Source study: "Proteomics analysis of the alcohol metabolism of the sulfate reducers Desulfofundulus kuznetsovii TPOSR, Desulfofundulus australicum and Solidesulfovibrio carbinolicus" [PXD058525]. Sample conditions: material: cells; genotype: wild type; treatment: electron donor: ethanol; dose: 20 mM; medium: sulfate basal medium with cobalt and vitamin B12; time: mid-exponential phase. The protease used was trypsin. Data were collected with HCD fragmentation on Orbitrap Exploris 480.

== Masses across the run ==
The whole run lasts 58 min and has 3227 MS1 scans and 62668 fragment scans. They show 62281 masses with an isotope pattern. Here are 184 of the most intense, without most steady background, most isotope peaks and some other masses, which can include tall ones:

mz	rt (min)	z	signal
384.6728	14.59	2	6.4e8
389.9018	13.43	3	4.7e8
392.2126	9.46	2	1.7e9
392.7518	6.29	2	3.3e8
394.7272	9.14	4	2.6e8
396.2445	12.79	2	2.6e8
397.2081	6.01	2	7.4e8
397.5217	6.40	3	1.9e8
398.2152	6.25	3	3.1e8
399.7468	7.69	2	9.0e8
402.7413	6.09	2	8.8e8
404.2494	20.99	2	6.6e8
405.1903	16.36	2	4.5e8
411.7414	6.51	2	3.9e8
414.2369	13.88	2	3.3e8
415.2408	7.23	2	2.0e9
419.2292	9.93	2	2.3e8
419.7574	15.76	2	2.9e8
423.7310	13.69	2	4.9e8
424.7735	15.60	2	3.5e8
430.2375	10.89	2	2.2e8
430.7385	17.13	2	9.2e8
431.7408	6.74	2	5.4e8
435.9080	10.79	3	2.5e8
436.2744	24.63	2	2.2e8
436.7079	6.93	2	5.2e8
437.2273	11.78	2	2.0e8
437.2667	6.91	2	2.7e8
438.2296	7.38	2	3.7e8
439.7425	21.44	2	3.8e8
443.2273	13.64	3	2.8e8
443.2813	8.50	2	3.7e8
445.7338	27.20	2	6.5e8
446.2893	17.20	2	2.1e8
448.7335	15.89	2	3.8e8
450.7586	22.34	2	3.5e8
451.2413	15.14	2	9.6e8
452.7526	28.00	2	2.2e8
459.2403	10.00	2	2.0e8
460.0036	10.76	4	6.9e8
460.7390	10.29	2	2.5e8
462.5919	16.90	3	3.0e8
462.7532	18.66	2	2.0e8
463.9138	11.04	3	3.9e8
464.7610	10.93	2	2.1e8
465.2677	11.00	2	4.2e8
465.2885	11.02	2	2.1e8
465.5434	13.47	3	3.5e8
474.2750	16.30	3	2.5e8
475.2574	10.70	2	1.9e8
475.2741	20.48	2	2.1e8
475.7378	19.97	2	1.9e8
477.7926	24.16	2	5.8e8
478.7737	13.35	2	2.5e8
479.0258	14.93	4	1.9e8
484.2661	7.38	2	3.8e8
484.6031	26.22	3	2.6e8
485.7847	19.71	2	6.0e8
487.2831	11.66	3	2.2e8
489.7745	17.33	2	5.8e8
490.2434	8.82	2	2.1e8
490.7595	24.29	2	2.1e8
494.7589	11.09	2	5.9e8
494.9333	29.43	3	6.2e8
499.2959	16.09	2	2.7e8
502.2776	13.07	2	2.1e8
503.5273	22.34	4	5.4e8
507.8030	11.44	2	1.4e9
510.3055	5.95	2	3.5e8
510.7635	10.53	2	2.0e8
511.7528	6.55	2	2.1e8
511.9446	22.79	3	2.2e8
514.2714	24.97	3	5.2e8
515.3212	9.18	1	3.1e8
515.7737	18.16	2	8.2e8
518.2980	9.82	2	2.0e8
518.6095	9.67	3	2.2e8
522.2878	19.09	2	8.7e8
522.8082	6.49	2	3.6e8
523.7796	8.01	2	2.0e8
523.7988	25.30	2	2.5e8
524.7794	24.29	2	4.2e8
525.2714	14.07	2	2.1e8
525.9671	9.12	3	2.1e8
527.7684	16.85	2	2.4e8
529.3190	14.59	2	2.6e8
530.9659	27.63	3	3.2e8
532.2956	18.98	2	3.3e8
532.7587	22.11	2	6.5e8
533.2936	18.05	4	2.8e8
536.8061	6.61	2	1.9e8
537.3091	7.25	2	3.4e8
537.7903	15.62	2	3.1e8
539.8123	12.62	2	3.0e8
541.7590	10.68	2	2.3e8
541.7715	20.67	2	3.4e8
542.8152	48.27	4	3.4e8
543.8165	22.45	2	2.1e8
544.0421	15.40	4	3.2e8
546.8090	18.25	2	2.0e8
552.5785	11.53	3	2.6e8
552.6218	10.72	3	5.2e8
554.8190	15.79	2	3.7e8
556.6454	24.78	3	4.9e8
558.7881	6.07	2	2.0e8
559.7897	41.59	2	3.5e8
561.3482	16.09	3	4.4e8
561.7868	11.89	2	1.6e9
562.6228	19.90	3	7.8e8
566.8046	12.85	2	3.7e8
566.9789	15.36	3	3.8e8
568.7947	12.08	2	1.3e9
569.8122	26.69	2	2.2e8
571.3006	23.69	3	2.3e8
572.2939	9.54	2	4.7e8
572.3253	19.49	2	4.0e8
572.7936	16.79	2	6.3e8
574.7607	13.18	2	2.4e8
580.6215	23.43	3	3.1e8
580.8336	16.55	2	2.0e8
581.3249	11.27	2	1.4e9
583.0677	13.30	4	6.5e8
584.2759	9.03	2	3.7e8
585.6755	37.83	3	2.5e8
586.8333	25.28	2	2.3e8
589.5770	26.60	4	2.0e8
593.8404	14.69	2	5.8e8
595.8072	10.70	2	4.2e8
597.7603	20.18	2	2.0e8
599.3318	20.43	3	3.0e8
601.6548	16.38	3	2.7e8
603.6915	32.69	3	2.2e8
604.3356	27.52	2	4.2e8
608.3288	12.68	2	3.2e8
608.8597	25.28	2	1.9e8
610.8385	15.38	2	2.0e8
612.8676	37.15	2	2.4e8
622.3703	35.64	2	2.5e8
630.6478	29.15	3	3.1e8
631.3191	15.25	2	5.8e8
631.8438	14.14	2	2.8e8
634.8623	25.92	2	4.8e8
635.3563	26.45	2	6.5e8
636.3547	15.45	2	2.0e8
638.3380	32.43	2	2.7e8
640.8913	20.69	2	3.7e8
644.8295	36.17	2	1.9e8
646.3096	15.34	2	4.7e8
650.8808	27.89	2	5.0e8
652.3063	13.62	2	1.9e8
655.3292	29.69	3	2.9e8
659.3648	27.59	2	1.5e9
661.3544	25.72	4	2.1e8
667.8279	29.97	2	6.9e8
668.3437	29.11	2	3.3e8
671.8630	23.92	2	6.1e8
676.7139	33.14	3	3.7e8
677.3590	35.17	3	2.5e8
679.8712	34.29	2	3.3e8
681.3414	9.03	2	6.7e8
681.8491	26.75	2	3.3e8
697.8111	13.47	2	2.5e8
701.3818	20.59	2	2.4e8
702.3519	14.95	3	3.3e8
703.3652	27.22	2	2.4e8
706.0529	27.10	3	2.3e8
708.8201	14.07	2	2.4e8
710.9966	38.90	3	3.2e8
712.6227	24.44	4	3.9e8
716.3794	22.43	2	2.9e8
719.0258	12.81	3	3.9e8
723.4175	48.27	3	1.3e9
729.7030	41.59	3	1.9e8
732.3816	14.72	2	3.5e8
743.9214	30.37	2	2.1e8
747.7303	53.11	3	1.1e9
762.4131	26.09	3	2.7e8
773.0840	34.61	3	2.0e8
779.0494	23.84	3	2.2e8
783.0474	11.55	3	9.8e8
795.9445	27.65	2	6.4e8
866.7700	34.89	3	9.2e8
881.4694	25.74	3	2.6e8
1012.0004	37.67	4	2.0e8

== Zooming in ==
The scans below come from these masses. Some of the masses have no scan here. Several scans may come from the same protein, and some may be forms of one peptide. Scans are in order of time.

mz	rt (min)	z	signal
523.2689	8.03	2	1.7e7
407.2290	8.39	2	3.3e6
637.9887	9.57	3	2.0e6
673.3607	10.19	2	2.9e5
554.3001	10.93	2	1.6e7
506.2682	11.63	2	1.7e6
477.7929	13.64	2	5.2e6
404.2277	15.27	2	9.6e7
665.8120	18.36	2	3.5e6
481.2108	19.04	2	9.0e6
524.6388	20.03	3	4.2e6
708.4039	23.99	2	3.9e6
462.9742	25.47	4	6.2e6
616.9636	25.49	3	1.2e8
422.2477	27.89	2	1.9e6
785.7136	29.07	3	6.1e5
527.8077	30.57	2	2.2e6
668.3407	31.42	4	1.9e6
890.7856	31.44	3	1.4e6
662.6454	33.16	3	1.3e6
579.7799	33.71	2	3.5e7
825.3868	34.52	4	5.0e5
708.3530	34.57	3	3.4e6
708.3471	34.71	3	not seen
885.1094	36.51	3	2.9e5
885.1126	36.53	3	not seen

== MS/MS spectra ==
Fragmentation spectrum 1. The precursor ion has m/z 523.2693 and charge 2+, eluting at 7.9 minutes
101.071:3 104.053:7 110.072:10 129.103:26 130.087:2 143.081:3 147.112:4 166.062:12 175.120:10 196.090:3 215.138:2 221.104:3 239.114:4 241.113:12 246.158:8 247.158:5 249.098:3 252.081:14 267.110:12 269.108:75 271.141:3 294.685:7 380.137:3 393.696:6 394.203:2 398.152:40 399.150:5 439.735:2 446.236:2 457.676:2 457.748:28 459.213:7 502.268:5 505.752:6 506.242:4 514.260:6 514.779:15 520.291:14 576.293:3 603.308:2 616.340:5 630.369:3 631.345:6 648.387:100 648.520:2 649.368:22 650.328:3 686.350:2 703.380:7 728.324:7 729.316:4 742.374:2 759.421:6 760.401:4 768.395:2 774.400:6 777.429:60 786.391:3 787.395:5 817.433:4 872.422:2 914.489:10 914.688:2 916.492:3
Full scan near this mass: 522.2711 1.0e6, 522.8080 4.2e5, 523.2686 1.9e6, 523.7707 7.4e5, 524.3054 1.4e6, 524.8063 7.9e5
Matched peaks: 147.112 = y1, 648.387 = y5, 777.429 = y6, 914.489 = y7, 457.748 = y7++, 269.108 = b2, 398.152 = b3, 129.103 = y1-H2O, 130.087 = y1-NH3, 630.369 = y5-H2O, 759.421 = y6-H2O, 760.401 = y6-NH3, 380.137 = b3-H2O, 241.113 = a2, 514.260 = precursor-H2O++, 239.114 = internal HE-CO, 249.098 = internal HE-H2O, 267.110 = internal HE, 104.053 = immonium M, 110.072 = immonium H
Candidate: MHEPTFRK
Confidence: secure, 98%
Also possible: -

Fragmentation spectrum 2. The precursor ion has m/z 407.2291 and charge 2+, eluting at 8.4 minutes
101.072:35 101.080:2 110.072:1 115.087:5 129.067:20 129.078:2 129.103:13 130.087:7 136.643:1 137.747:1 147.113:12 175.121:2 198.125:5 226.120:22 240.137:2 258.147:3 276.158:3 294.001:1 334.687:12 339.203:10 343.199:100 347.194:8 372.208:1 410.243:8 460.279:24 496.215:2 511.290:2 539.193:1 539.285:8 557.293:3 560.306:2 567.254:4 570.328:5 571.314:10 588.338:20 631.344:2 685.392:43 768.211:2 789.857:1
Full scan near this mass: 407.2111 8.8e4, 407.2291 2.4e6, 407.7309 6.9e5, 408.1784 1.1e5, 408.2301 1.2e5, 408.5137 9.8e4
Matched peaks: 147.113 = y1, 276.158 = y2, 347.194 = y3, 460.279 = y4, 588.338 = y5, 685.392 = y6, 343.199 = y6++, 129.067 = b2, 226.120 = b3, 129.103 = y1-H2O, 130.087 = y1-NH3, 258.147 = y2-H2O, 570.328 = y5-H2O, 571.314 = y5-NH3, 334.687 = y6-NH3++, 101.072 = a2, 198.125 = a3, 339.203 = internal PQL, 410.243 = internal APQL, 539.285 = internal PQLAE
Candidate: GAPQLAEK
Confidence: secure, 99%
Also possible: -

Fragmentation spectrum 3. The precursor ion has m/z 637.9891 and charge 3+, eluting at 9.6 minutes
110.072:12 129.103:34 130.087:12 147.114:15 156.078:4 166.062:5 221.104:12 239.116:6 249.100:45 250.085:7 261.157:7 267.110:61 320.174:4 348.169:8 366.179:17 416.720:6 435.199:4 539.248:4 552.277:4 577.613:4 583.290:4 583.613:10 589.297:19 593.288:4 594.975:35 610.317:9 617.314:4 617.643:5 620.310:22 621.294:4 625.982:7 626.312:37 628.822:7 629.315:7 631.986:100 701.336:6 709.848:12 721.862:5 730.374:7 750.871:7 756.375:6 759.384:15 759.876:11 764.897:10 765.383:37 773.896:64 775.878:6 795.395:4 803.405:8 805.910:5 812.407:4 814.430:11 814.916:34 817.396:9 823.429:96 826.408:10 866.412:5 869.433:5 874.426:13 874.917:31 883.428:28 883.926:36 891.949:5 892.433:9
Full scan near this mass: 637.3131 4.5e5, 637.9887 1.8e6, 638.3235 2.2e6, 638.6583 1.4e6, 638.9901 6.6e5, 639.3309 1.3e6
Matched peaks: 147.114 = y1, 261.157 = y2, 416.720 = y7++, 730.374 = y12++, 773.896 = y13++, 823.429 = y14++, 594.975 = y15+++, 267.110 = b2, 366.179 = b3, 775.878 = b13++, 826.408 = b14++, 883.428 = b15++, 129.103 = y1-H2O, 130.087 = y1-NH3, 628.822 = y11-NH3++, 721.862 = y12-NH3++, 765.383 = y13-NH3++, 814.916 = y14-NH3++, 249.100 = b2-H2O, 348.169 = b3-H2O, 435.199 = b4-H2O, 709.848 = b12-H2O++, 817.396 = b14-H2O++, 874.426 = b15-H2O++, 874.917 = b15-NH3++, 239.116 = a2, 631.986 = precursor-H2O+++, 110.072 = immonium H, 883.926 = b15++ isotope
Candidate: EHVSWIGRDREANTNK
Confidence: secure, 99%
Also possible: -

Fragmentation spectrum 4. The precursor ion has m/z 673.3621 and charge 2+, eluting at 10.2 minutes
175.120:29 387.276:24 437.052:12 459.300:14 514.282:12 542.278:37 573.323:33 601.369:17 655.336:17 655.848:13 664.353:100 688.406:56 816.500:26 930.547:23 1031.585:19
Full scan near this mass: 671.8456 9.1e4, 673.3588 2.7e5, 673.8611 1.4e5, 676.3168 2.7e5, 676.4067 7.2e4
Matched peaks: 175.120 = y1, 387.276 = y3, 601.369 = y5, 688.406 = y6, 816.500 = y7, 930.547 = y8, 1031.585 = y9, 573.323 = y10++, 664.353 = precursor-H2O++
Candidate: EANTNKSVDLVR
Confidence: secure, 99%
Also possible: -

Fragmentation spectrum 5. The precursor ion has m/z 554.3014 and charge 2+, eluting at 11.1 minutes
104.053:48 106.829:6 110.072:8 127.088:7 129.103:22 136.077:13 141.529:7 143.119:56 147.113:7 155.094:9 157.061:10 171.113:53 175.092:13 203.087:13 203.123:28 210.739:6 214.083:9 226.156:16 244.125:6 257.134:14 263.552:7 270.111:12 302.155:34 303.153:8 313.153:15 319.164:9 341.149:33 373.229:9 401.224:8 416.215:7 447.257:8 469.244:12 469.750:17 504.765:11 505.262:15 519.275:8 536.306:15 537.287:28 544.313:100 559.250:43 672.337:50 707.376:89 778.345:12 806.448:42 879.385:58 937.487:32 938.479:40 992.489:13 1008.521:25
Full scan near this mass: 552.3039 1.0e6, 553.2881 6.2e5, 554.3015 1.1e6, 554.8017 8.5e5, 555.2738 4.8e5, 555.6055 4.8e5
Matched peaks: 147.113 = y1, 319.164 = y3, 447.257 = y4, 544.313 = y5, 707.376 = y6, 806.448 = y7, 937.487 = y8, 469.244 = y8++, 1008.521 = y9, 504.765 = y9++, 171.113 = b2, 302.155 = b3, 401.224 = b4, 129.103 = y1-H2O, 143.119 = a2, 373.229 = a4, 175.092 = internal AM-CO, 203.087 = internal AM, 226.156 = internal PK, 104.053 = immonium M, 136.077 = immonium Y
Candidate: VAMVYPKGDK
Confidence: secure, 99%
Also possible: -

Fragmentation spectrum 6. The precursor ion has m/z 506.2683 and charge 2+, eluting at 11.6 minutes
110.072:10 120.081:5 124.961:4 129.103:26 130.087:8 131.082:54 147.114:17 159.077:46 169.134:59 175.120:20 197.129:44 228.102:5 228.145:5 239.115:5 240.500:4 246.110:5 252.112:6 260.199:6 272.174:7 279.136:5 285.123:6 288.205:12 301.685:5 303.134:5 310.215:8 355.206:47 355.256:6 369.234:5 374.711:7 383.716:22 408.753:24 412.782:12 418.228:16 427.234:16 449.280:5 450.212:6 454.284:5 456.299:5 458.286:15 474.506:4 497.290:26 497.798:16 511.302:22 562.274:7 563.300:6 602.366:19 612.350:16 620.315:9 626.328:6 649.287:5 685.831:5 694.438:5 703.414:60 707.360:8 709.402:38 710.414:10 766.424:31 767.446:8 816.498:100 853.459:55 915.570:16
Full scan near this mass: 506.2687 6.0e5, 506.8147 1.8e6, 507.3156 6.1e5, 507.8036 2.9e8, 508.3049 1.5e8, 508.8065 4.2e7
Matched peaks: 147.114 = y1, 260.199 = y2, 454.284 = y4, 511.302 = y5, 612.350 = y6, 709.402 = y7, 355.206 = y7++, 766.424 = y8, 383.716 = y8++, 853.459 = y9, 427.234 = y9++, 159.077 = b2, 246.110 = b3, 303.134 = b4, 129.103 = y1-H2O, 130.087 = y1-NH3, 374.711 = y8-H2O++, 418.228 = y9-H2O++, 228.102 = b3-H2O, 285.123 = b4-H2O, 131.082 = a2, 252.112 = internal GGH, 450.212 = internal PTGGH, 563.300 = internal PTGGHI, 110.072 = immonium H
Candidate: SASGPTGGHIK
Confidence: secure, 99%
Also possible: -

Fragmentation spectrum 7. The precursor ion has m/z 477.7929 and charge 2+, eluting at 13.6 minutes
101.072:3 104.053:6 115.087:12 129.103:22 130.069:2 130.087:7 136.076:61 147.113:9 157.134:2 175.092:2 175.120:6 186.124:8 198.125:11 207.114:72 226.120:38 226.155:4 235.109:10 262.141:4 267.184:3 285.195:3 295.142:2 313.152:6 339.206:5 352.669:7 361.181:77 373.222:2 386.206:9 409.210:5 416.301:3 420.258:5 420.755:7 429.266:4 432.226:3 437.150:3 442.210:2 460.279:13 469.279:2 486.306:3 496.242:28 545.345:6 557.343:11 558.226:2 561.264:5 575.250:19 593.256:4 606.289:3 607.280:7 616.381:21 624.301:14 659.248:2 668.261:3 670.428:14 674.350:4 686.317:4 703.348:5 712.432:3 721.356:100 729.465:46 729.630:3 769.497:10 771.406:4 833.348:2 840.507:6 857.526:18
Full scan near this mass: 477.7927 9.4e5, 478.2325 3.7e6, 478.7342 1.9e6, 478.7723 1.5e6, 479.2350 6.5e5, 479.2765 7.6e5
Matched peaks: 175.120 = y1, 416.301 = y3, 545.345 = y4, 616.381 = y5, 729.465 = y6, 857.526 = y7, 429.266 = y7++, 226.120 = b2, 339.206 = b3, 712.432 = y6-NH3, 840.507 = y7-NH3, 420.258 = y7-H2O++, 420.755 = y7-NH3++, 198.125 = a2, 469.279 = precursor-NH3++, 101.072 = immonium Q
Candidate: PQLAEKLR
Confidence: secure, 99%
Also possible: -

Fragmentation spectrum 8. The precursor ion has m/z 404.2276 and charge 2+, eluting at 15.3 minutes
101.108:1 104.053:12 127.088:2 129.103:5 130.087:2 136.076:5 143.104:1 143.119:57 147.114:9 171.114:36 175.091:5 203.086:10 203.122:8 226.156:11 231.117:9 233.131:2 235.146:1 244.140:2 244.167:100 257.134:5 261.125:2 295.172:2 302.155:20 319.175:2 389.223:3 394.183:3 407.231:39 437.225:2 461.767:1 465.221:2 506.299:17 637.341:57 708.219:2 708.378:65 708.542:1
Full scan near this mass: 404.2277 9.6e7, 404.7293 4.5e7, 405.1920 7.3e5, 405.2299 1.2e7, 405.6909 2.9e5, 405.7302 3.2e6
Relative to scan 5, the neutral mass is about 300.15 Da lighter. Recurring here: that scan's b2, b3 and y1. Moved by the same mass, divided by the ion's charge: that scan's y5 to 244.167 (y2 here), y6 to 407.231 (y3 here), y7 to 506.299 (y4 here), y8 to 637.341 (y5 here), y8++ to 319.175 (y5++ here).
Matched peaks: 147.114 = y1, 244.167 = y2, 407.231 = y3, 506.299 = y4, 637.341 = y5, 319.175 = y5++, 708.378 = y6, 171.114 = b2, 302.155 = b3, 129.103 = y1-H2O, 130.087 = y1-NH3, 226.156 = y2-H2O, 389.223 = y3-H2O, 143.119 = a2, 175.091 = internal AM-CO, 203.086 = internal AM, 203.122 = internal MV-CO, 231.117 = internal MV, 233.131 = internal YP-CO, 261.125 = internal YP, 394.183 = internal MVY, 465.221 = internal AMVY, 101.108 = immonium K, 104.053 = immonium M, 136.076 = immonium Y
Candidate: VAMVYPK
Confidence: secure, 99%
Also possible: -

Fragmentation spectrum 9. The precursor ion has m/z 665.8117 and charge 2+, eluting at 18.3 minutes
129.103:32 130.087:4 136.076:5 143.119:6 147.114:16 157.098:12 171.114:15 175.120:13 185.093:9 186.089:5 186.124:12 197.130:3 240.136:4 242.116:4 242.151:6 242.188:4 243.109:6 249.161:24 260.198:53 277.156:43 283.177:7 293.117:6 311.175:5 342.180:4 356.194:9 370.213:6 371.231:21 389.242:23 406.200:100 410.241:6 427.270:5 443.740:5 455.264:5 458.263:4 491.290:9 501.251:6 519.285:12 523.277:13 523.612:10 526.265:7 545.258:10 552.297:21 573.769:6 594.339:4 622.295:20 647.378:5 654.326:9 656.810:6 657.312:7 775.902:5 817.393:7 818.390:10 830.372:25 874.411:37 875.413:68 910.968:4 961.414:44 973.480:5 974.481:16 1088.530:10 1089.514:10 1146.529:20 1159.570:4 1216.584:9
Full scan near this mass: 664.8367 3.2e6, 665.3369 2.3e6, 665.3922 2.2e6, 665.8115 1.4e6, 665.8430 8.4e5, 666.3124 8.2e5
Matched peaks: 175.120 = y1, 830.372 = y6, 961.414 = y7, 1089.514 = y8, 545.258 = y8++, 1146.529 = y9, 573.769 = y9++, 622.295 = y10++, 185.093 = b2, 242.116 = b3, 370.213 = b4, 501.251 = b5, 157.098 = a2, 656.810 = precursor-H2O++, 283.177 = internal PGK, 136.076 = immonium Y, 657.312 = precursor-H2O++ isotope
Candidate: SPGKMYDEFTR
Confidence: secure, 99%
Also possible: -
Probable second peptide in the scan: LGANVGYQSYTR/2 at m/z 664.84, with 171.114 = b2, 242.151 = b3, 356.194 = b4, 455.264 = b5, 526.265 = y4, 654.326 = y5, 817.393 = y6, 874.411 = y7, 973.480 = y8

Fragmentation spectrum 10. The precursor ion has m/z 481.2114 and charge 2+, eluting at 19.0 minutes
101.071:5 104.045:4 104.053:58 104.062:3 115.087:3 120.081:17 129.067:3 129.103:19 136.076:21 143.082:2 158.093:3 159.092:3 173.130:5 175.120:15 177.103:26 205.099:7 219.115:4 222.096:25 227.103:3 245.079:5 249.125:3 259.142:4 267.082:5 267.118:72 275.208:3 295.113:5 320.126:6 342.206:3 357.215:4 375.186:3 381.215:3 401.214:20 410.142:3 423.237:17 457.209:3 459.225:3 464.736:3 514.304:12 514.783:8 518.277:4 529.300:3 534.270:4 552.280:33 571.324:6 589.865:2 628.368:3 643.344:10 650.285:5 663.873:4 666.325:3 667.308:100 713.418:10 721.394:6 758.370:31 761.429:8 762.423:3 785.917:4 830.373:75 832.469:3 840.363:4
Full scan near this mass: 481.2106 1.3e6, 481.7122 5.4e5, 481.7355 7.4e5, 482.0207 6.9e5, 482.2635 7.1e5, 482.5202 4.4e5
Matched peaks: 175.120 = y1, 423.237 = y3, 552.280 = y4, 667.308 = y5, 830.373 = y6, 295.113 = b2, 410.142 = b3, 158.093 = y1-NH3, 259.142 = y2-NH3, 534.270 = y4-H2O, 650.285 = y5-NH3, 267.118 = a2, 245.079 = internal DE, 249.125 = internal FT, 104.053 = immonium M, 120.081 = immonium F, 136.076 = immonium Y
Candidate: MYDEFTR
Confidence: secure, 99%
Also possible: -

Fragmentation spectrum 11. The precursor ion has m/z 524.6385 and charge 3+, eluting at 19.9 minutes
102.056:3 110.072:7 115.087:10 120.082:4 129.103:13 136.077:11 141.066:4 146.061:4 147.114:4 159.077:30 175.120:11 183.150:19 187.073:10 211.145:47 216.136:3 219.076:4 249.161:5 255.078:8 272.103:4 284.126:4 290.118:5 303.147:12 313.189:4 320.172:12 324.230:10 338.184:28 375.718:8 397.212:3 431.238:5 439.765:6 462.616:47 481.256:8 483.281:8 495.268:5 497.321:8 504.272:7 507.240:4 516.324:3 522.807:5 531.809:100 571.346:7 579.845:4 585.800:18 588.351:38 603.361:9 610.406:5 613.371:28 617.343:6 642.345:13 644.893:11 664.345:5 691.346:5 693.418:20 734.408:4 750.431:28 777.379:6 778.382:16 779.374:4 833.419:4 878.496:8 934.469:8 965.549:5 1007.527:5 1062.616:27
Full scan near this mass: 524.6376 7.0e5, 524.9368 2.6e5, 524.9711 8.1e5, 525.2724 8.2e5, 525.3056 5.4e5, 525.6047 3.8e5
Matched peaks: 175.120 = y1, 516.324 = y4, 603.361 = y5, 750.431 = y6, 375.718 = y6++, 439.765 = y7++, 965.549 = y8, 483.281 = y8++, 1062.616 = y9, 531.809 = y9++, 588.351 = y10++, 644.893 = y11++, 693.418 = y12++, 462.616 = y12+++, 187.073 = b2, 284.126 = b3, 397.212 = b4, 522.807 = y9-H2O++, 579.845 = y10-NH3++, 159.077 = a2, 183.150 = internal PL-CO, 211.145 = internal PL, 216.136 = internal SK, 313.189 = internal PSK, 324.230 = internal PLI, 120.082 = immonium F
Candidate: DAPLIPSKFSVNKR
Confidence: secure, 99%
Also possible: -

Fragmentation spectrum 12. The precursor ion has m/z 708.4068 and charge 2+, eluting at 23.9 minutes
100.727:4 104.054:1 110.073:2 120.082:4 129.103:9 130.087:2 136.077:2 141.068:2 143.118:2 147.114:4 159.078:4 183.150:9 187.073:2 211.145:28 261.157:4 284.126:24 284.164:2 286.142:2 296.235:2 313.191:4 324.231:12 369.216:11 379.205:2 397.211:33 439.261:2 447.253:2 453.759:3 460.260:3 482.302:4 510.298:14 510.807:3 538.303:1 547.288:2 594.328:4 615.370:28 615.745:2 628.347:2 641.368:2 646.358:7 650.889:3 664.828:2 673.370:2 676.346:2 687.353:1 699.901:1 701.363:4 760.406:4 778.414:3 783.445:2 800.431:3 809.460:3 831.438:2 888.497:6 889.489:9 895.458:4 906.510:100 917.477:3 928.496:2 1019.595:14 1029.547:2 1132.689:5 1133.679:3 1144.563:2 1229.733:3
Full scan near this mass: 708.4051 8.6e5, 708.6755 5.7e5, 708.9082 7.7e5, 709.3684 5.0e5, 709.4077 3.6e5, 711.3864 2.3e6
Compared with scan 11, this peptide measures about 156.09 Da lighter. Shared peaks include scan 11's b2, b3 and b4. Moved by the same mass, divided by the ion's charge: scan 11's y6 to 594.328 (y5 here), y8 to 809.460 (y7 here), y9 to 906.510 (y8 here), y9++ to 453.759 (y8++ here), y12++ to 615.370 (y11++ here).
Matched peaks: 147.114 = y1, 261.157 = y2, 594.328 = y5, 809.460 = y7, 906.510 = y8, 453.759 = y8++, 1019.595 = y9, 1132.689 = y10, 1229.733 = y11, 615.370 = y11++, 650.889 = y12++, 187.073 = b2, 284.126 = b3, 397.211 = b4, 510.298 = b5, 129.103 = y1-H2O, 130.087 = y1-NH3, 888.497 = y8-H2O, 889.489 = y8-NH3, 159.078 = a2, 369.216 = a4, 482.302 = a5, 183.150 = internal PL-CO, 211.145 = internal PL, 313.191 = internal PSK, 324.231 = internal PLI, 460.260 = internal PSKF, 547.288 = internal PSKFS, 646.358 = internal PSKFSV, 120.082 = immonium F
Candidate: DAPLIPSKFSVNK
Confidence: secure, 99%
Also possible: -
Probable second peptide in the scan: LGTDTQVYYISR/2 at m/z 708.37, with 538.303 = y4, 701.363 = y5, 800.431 = y6, 928.496 = y7, 1029.547 = y8, 1144.563 = y9

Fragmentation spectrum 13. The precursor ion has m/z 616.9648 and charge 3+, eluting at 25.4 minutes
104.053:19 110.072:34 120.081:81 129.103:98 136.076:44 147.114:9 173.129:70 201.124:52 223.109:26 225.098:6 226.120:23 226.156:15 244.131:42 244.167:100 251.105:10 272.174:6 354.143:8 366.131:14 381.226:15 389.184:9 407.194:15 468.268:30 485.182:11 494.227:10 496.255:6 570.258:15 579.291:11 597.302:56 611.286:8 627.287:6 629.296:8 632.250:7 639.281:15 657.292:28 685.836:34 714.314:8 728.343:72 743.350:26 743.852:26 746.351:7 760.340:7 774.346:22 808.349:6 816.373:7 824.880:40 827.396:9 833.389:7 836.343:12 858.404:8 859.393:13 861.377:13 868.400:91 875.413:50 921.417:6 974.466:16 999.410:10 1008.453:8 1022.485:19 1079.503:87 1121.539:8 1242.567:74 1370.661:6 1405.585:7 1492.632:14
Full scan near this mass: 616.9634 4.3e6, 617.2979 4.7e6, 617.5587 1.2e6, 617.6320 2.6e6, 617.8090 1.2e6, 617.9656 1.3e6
Matched peaks: 147.114 = y1, 244.167 = y2, 381.226 = y3, 597.302 = y5, 728.343 = y6, 875.413 = y7, 1022.485 = y8, 1079.503 = y9, 1242.567 = y10, 1370.661 = y11, 685.836 = y11++, 743.350 = y12++, 824.880 = y13++, 868.400 = y14++, 201.124 = b2, 827.396 = b7, 974.466 = b8, 1121.539 = b9, 129.103 = y1-H2O, 226.156 = y2-H2O, 226.120 = y4-NH3++, 579.291 = y5-H2O, 816.373 = y13-NH3++, 859.393 = y14-H2O++, 173.129 = a2, 611.286 = precursor-NH3+++, 223.109 = internal SY-CO, 225.098 = internal SH, 244.131 = internal DK, 251.105 = internal SY, 354.143 = internal ESH, 366.131 = internal SYD, 407.194 = internal YDK, 485.182 = internal MESH, 494.227 = internal SYDK, 496.255 = internal KYGF, 570.258 = internal YDKY, 104.053 = immonium M, 110.072 = immonium H, 120.081 = immonium F, 136.076 = immonium Y, 743.852 = y12++ isotope
Candidate: ISYDKYGFFMESHPK
Confidence: secure, 99%
Also possible: -

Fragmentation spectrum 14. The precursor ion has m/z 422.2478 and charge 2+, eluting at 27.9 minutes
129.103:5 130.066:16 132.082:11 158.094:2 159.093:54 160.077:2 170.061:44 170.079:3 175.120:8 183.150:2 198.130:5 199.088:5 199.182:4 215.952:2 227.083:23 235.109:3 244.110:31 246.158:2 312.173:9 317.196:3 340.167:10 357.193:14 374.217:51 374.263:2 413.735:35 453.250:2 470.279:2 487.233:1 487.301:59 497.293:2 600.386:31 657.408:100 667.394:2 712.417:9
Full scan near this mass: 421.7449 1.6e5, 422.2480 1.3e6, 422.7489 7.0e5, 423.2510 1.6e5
Matched peaks: 175.120 = y1, 246.158 = y2, 317.196 = y3, 374.217 = y4, 487.301 = y5, 600.386 = y6, 657.408 = y7, 244.110 = b2, 357.193 = b3, 470.279 = b4, 158.094 = y1-NH3, 413.735 = precursor-NH3++, 159.093 = immonium W
Candidate: WGLLGAAR
Confidence: secure, 99%
Also possible: -

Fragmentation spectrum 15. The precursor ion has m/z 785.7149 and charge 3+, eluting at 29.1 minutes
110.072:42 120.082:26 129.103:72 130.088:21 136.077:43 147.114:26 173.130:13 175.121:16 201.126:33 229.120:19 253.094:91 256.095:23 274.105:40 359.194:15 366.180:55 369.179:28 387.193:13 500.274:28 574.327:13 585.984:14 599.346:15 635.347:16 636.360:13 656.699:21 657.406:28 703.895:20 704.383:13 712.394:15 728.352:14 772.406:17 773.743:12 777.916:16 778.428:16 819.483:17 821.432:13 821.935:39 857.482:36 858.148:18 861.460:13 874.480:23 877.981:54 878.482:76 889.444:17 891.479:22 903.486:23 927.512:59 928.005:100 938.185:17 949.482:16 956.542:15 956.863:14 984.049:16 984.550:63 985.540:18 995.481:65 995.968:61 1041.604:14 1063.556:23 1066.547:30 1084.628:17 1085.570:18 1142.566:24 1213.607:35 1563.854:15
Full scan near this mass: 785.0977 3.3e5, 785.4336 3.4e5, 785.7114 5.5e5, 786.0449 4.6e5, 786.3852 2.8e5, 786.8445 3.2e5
Matched peaks: 147.114 = y1, 657.406 = y6, 903.486 = y8, 1066.547 = y9, 1213.607 = y10, 889.444 = y15++, 995.481 = y17++, 253.094 = b2, 366.180 = b3, 129.103 = y1-H2O, 130.088 = y1-NH3, 110.072 = immonium H, 120.082 = immonium F, 136.077 = immonium Y
Candidate: DHIPDSQSYVFYMDIRSPGK
Confidence: probable, 90%
Also possible: -

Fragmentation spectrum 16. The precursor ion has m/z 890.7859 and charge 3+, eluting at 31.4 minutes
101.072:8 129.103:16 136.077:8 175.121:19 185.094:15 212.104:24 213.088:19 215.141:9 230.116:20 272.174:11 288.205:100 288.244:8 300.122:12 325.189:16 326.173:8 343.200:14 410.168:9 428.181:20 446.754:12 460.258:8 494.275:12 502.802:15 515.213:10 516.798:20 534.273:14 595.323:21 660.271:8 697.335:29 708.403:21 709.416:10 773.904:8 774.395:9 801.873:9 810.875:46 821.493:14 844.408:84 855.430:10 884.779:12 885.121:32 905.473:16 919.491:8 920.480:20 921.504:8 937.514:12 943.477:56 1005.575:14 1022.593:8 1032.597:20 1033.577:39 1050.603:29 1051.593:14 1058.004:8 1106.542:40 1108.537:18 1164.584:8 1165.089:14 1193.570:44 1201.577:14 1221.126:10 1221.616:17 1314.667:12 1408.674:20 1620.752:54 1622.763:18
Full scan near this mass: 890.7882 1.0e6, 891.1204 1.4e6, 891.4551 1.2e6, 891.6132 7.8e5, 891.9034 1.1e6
Matched peaks: 175.121 = y1, 288.205 = y2, 534.273 = y4, 697.335 = y5, 844.408 = y6, 943.477 = y7, 1106.542 = y8, 1193.570 = y9, 1408.674 = y11, 1620.752 = y13, 810.875 = y13++, 1164.584 = y19++, 1221.126 = y20++, 230.116 = b2, 343.200 = b3, 937.514 = b8, 1050.603 = b9, 801.873 = y13-H2O++, 212.104 = b2-H2O, 213.088 = b2-NH3, 325.189 = b3-H2O, 326.173 = b3-NH3, 920.480 = b8-NH3, 460.258 = b8-H2O++, 1032.597 = b9-H2O, 1033.577 = b9-NH3, 516.798 = b9-H2O++, 773.904 = b14-H2O++, 774.395 = b14-NH3++, 855.430 = b15-H2O++, 905.473 = b16-NH3++, 101.072 = a1, 884.779 = precursor-H2O+++, 885.121 = precursor-NH3+++, 215.141 = internal TI, 300.122 = internal PDS, 428.181 = internal PDSQ, 494.275 = internal KDHI, 515.213 = internal PDSQS, 136.077 = immonium Y, 1165.089 = y19++ isotope
Candidate: QTILTKDHIPDSQSYVFYMDIR
Confidence: secure, 99%
Also possible: -

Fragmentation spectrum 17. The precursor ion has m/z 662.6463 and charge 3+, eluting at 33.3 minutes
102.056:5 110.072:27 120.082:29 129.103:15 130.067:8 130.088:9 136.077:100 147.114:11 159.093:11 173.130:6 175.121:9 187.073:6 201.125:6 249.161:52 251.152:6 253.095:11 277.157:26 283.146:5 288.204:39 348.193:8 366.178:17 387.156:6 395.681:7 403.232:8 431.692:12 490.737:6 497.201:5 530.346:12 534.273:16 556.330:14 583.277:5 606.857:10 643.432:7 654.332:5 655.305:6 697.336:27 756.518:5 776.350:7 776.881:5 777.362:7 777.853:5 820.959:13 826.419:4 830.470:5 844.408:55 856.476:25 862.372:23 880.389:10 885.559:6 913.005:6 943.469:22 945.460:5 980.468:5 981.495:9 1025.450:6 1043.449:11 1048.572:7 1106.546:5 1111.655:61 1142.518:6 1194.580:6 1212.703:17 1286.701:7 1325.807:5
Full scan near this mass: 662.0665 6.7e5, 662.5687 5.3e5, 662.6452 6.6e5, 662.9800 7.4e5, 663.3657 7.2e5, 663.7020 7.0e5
Compared with scan 15, the neutral mass is about 369.21 Da lighter. Shared peaks include scan 15's b2 and b3. Shifted by that mass: scan 15's y6 to 288.204 (y2 here), y8 to 534.273 (y4 here), y9 to 697.336 (y5 here), y10 to 844.408 (y6 here).
Matched peaks: 175.121 = y1, 288.204 = y2, 403.232 = y3, 534.273 = y4, 697.336 = y5, 844.408 = y6, 943.469 = y7, 1106.546 = y8, 253.095 = b2, 366.178 = b3, 880.389 = b8, 1043.449 = b9, 1142.518 = b10, 862.372 = b8-H2O, 431.692 = b8-H2O++, 1025.450 = b9-H2O, 251.152 = internal HI, 110.072 = immonium H, 120.082 = immonium F, 136.077 = immonium Y
Candidate: DHIPDSQSYVFYMDIR
Confidence: secure, 99%
Also possible: -
Probable second peptide in the scan: YLAGEELTPEELIAGVRK/3 at m/z 663.37, with 147.114 = y1, 277.157 = b2, 348.193 = b3, 530.346 = y5, 643.432 = y6, 756.518 = y7, 885.559 = y8, 1111.655 = y10, 1212.703 = y11

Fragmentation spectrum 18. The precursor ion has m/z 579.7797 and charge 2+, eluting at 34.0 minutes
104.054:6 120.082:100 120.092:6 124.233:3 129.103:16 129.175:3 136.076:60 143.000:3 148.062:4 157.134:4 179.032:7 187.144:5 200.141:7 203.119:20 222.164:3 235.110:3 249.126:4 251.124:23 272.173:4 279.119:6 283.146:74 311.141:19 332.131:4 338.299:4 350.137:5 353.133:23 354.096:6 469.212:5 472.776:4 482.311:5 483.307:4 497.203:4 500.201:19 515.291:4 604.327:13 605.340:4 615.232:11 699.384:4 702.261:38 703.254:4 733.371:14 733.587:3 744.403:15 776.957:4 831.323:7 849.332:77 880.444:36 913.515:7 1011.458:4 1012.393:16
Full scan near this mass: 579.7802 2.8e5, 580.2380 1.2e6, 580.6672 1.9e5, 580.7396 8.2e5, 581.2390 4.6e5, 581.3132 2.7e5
Matched peaks: 604.327 = y5, 733.371 = y6, 880.444 = y7, 279.119 = b2, 251.124 = a2, 332.131 = internal EMA, 104.054 = immonium M, 120.082 = immonium F
Candidate: FMFEMANIR
Confidence: secure, 99%
Also possible: -

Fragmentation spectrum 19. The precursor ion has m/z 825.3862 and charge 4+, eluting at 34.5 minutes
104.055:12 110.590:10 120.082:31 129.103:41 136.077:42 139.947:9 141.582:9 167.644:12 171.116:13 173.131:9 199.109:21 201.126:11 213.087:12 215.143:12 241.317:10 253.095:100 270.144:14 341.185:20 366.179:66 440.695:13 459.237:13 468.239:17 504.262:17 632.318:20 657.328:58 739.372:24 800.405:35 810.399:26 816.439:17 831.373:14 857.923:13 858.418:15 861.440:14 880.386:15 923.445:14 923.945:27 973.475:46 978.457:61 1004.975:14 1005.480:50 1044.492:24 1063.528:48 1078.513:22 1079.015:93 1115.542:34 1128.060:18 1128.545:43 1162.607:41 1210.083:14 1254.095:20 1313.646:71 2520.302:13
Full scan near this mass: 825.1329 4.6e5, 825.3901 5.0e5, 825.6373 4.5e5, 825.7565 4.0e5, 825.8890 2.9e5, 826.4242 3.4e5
Matched peaks: 800.405 = y13++, 857.923 = y14++, 923.445 = y15++, 1004.975 = y16++, 1078.513 = y17++, 253.095 = b2, 366.179 = b3, 880.386 = b8, 440.695 = b8++, 104.055 = immonium M, 120.082 = immonium F, 136.077 = immonium Y, 858.418 = y14++ isotope, 923.945 = y15++ isotope, 1005.480 = y16++ isotope, 1079.015 = y17++ isotope
Candidate: DHIPDSQSYVFYMDIRSPGKMYDEFTR picked at isotope +1
Confidence: probable, 90%
Also possible: -

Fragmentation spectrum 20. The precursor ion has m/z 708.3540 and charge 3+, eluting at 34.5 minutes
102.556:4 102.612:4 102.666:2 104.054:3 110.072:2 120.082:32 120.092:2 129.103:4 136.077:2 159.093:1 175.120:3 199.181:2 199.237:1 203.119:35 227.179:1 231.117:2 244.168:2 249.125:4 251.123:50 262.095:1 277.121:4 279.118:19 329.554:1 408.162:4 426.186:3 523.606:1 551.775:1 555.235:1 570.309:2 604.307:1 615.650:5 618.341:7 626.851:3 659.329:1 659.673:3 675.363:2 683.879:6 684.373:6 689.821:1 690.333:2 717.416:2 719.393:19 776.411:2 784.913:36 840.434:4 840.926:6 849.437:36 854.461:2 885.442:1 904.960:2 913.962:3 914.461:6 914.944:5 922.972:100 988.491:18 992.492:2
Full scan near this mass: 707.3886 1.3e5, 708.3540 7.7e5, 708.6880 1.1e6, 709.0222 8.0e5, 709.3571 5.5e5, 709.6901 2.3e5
Matched peaks: 175.120 = y1, 618.341 = y5, 717.416 = y6, 854.461 = y7, 570.309 = y9++, 626.851 = y10++, 683.879 = y11++, 719.393 = y12++, 784.913 = y13++, 849.437 = y14++, 922.972 = y15++, 615.650 = y15+++, 988.491 = y16++, 659.329 = y16+++, 279.118 = b2, 426.186 = b3, 555.235 = b4, 675.363 = y11-NH3++, 776.411 = y13-NH3++, 840.434 = y14-H2O++, 840.926 = y14-NH3++, 913.962 = y15-H2O++, 914.461 = y15-NH3++, 251.123 = a2, 249.125 = internal FE-CO, 277.121 = internal FE, 408.162 = internal MFE, 104.054 = immonium M, 110.072 = immonium H, 120.082 = immonium F, 159.093 = immonium W
Candidate: FMFEMANIREHVSWIGR
Confidence: secure, 99%
Also possible: -

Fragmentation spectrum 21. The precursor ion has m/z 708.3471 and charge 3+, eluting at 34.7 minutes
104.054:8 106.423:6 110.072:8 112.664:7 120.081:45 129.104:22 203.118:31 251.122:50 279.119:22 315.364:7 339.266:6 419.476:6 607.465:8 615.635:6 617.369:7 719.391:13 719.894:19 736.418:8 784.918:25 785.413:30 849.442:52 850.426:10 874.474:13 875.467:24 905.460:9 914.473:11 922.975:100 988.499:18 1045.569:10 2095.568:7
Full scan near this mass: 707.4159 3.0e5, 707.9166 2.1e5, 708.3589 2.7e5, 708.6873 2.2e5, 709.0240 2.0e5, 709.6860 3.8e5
Same precursor as scan 20 and at about the same time. Recurring here: that scan's b2, y12++, y13++, y14++, y15++ and y16++.
Matched peaks: 719.391 = y12++, 784.918 = y13++, 849.442 = y14++, 922.975 = y15++, 988.499 = y16++, 279.119 = b2, 251.122 = a2, 104.054 = immonium M, 110.072 = immonium H, 120.081 = immonium F, 719.894 = y12++ isotope, 785.413 = y13++ isotope
Candidate: FMFEMANIREHVSWIGR
Confidence: probable, 90%
Also possible: -

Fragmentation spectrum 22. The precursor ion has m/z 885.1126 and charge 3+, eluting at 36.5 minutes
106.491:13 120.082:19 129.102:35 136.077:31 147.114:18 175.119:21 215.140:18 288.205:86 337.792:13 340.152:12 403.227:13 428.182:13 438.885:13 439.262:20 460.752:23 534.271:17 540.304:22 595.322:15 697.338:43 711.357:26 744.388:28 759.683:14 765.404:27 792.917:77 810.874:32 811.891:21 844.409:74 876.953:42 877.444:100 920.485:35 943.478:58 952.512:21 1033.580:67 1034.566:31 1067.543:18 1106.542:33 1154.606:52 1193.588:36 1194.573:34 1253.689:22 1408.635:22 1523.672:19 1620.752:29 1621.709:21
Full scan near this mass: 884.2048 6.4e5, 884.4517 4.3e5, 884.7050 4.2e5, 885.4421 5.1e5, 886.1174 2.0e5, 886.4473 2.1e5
Compared with scan 16, this peptide measures about 17.02 Da lighter. Recurring here: scan 16's y4, y5, y6, y7, y8, y9, y13 and y13++. Moved by the same mass: that scan's b8 to 920.485, b9 to 1033.580.
Matched peaks: 175.119 = y1, 288.205 = y2, 403.227 = y3, 534.271 = y4, 697.338 = y5, 844.409 = y6, 943.478 = y7, 1106.542 = y8, 1193.588 = y9, 1408.635 = y11, 1523.672 = y12, 1620.752 = y13, 810.874 = y13++, 439.262 = b4, 540.304 = b5, 920.485 = b8, 460.752 = b8++, 1033.580 = b9, 765.404 = b7-H2O, 215.140 = internal TI, 428.182 = internal PDSQ, 120.082 = immonium F, 136.077 = immonium Y
Candidate: [Gln->pyro-Glu]-QTILTKDHIPDSQSYVFYMDIR
Confidence: secure, 99%
Also possible: -

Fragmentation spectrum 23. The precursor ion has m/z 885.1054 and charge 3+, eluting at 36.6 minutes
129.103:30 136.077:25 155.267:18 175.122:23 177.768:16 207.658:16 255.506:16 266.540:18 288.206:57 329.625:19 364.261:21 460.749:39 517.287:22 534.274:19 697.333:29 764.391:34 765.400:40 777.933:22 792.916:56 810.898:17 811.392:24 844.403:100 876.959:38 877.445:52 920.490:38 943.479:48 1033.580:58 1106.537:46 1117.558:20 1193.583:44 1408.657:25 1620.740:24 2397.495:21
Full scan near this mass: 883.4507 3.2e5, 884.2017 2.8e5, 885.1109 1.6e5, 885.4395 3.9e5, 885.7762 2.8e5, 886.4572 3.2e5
The same precursor as scan 22 and at about the same time. Recurring here: that scan's y4, y5, y6, y7, y8, y9, y11 and y13.
Matched peaks: 175.122 = y1, 288.206 = y2, 534.274 = y4, 697.333 = y5, 844.403 = y6, 943.479 = y7, 1106.537 = y8, 1193.583 = y9, 1408.657 = y11, 1620.740 = y13, 920.490 = b8, 460.749 = b8++, 1033.580 = b9, 517.287 = b9++, 765.400 = b7-H2O, 136.077 = immonium Y
Candidate: [Gln->pyro-Glu]-QTILTKDHIPDSQSYVFYMDIR
Confidence: secure, 99%
Also possible: -

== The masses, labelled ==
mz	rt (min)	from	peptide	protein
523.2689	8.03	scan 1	MHEPTFRK	Disulfide reductase (A0A4P6HJ47)
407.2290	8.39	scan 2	GAPQLAEK	Disulfide reductase (A0A4P6HJ47)
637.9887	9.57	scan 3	EHVSWIGRDREANTNK	Disulfide reductase (A0A4P6HJ47)
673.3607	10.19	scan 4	EANTNKSVDLVR	Disulfide reductase (A0A4P6HJ47)
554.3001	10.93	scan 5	VAMVYPKGDK	Disulfide reductase (A0A4P6HJ47)
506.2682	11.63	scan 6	SASGPTGGHIK	Disulfide reductase (A0A4P6HJ47)
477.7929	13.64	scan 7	PQLAEKLR	Disulfide reductase (A0A4P6HJ47)
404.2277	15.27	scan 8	VAMVYPK	Disulfide reductase (A0A4P6HJ47)
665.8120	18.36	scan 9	SPGKMYDEFTR	Disulfide reductase (A0A4P6HJ47)
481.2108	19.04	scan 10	MYDEFTR	Disulfide reductase (A0A4P6HJ47)
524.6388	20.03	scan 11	DAPLIPSKFSVNKR	Disulfide reductase (A0A4P6HJ47)
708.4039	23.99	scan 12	DAPLIPSKFSVNK	Disulfide reductase (A0A4P6HJ47)
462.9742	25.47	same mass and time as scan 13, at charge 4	ISYDKYGFFMESHPK	Disulfide reductase (A0A4P6HJ47)
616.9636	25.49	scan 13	ISYDKYGFFMESHPK	Disulfide reductase (A0A4P6HJ47)
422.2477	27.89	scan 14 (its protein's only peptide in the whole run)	WGLLGAAR	nuoH (rests on one peptide)
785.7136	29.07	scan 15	DHIPDSQSYVFYMDIRSPGK	Disulfide reductase (A0A4P6HJ47)
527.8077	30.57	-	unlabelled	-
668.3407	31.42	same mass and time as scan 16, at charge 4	QTILTKDHIPDSQSYVFYMDIR	Disulfide reductase (A0A4P6HJ47)
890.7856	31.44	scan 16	QTILTKDHIPDSQSYVFYMDIR	Disulfide reductase (A0A4P6HJ47)
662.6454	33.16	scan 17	DHIPDSQSYVFYMDIR	Disulfide reductase (A0A4P6HJ47)
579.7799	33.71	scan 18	FMFEMANIR	Disulfide reductase (A0A4P6HJ47)
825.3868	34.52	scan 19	DHIPDSQSYVFYMDIRSPGKMYDEFTR picked at isotope +1	Disulfide reductase (A0A4P6HJ47)
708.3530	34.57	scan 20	FMFEMANIREHVSWIGR	Disulfide reductase (A0A4P6HJ47)
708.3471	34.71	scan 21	FMFEMANIREHVSWIGR	Disulfide reductase (A0A4P6HJ47)
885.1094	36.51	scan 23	[Gln->pyro-Glu]-QTILTKDHIPDSQSYVFYMDIR	Disulfide reductase (A0A4P6HJ47)
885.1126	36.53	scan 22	[Gln->pyro-Glu]-QTILTKDHIPDSQSYVFYMDIR	Disulfide reductase (A0A4P6HJ47)

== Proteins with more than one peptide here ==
- Scans 1, 2, 3, 4, 5, 6, 7, 8, 9, 10, 11, 12, 13, 15, 16, 17, 18, 19, 20, 21, 22 and 23: 19 peptides of Disulfide reductase (C3Y92_00565, A0A4P6HJ47, Solidesulfovibrio carbinolicus). These scans cover residues 72-79, 89-119, 128-141, 362-372, 412-444, 459-468 and 500-524 of its 652 residues.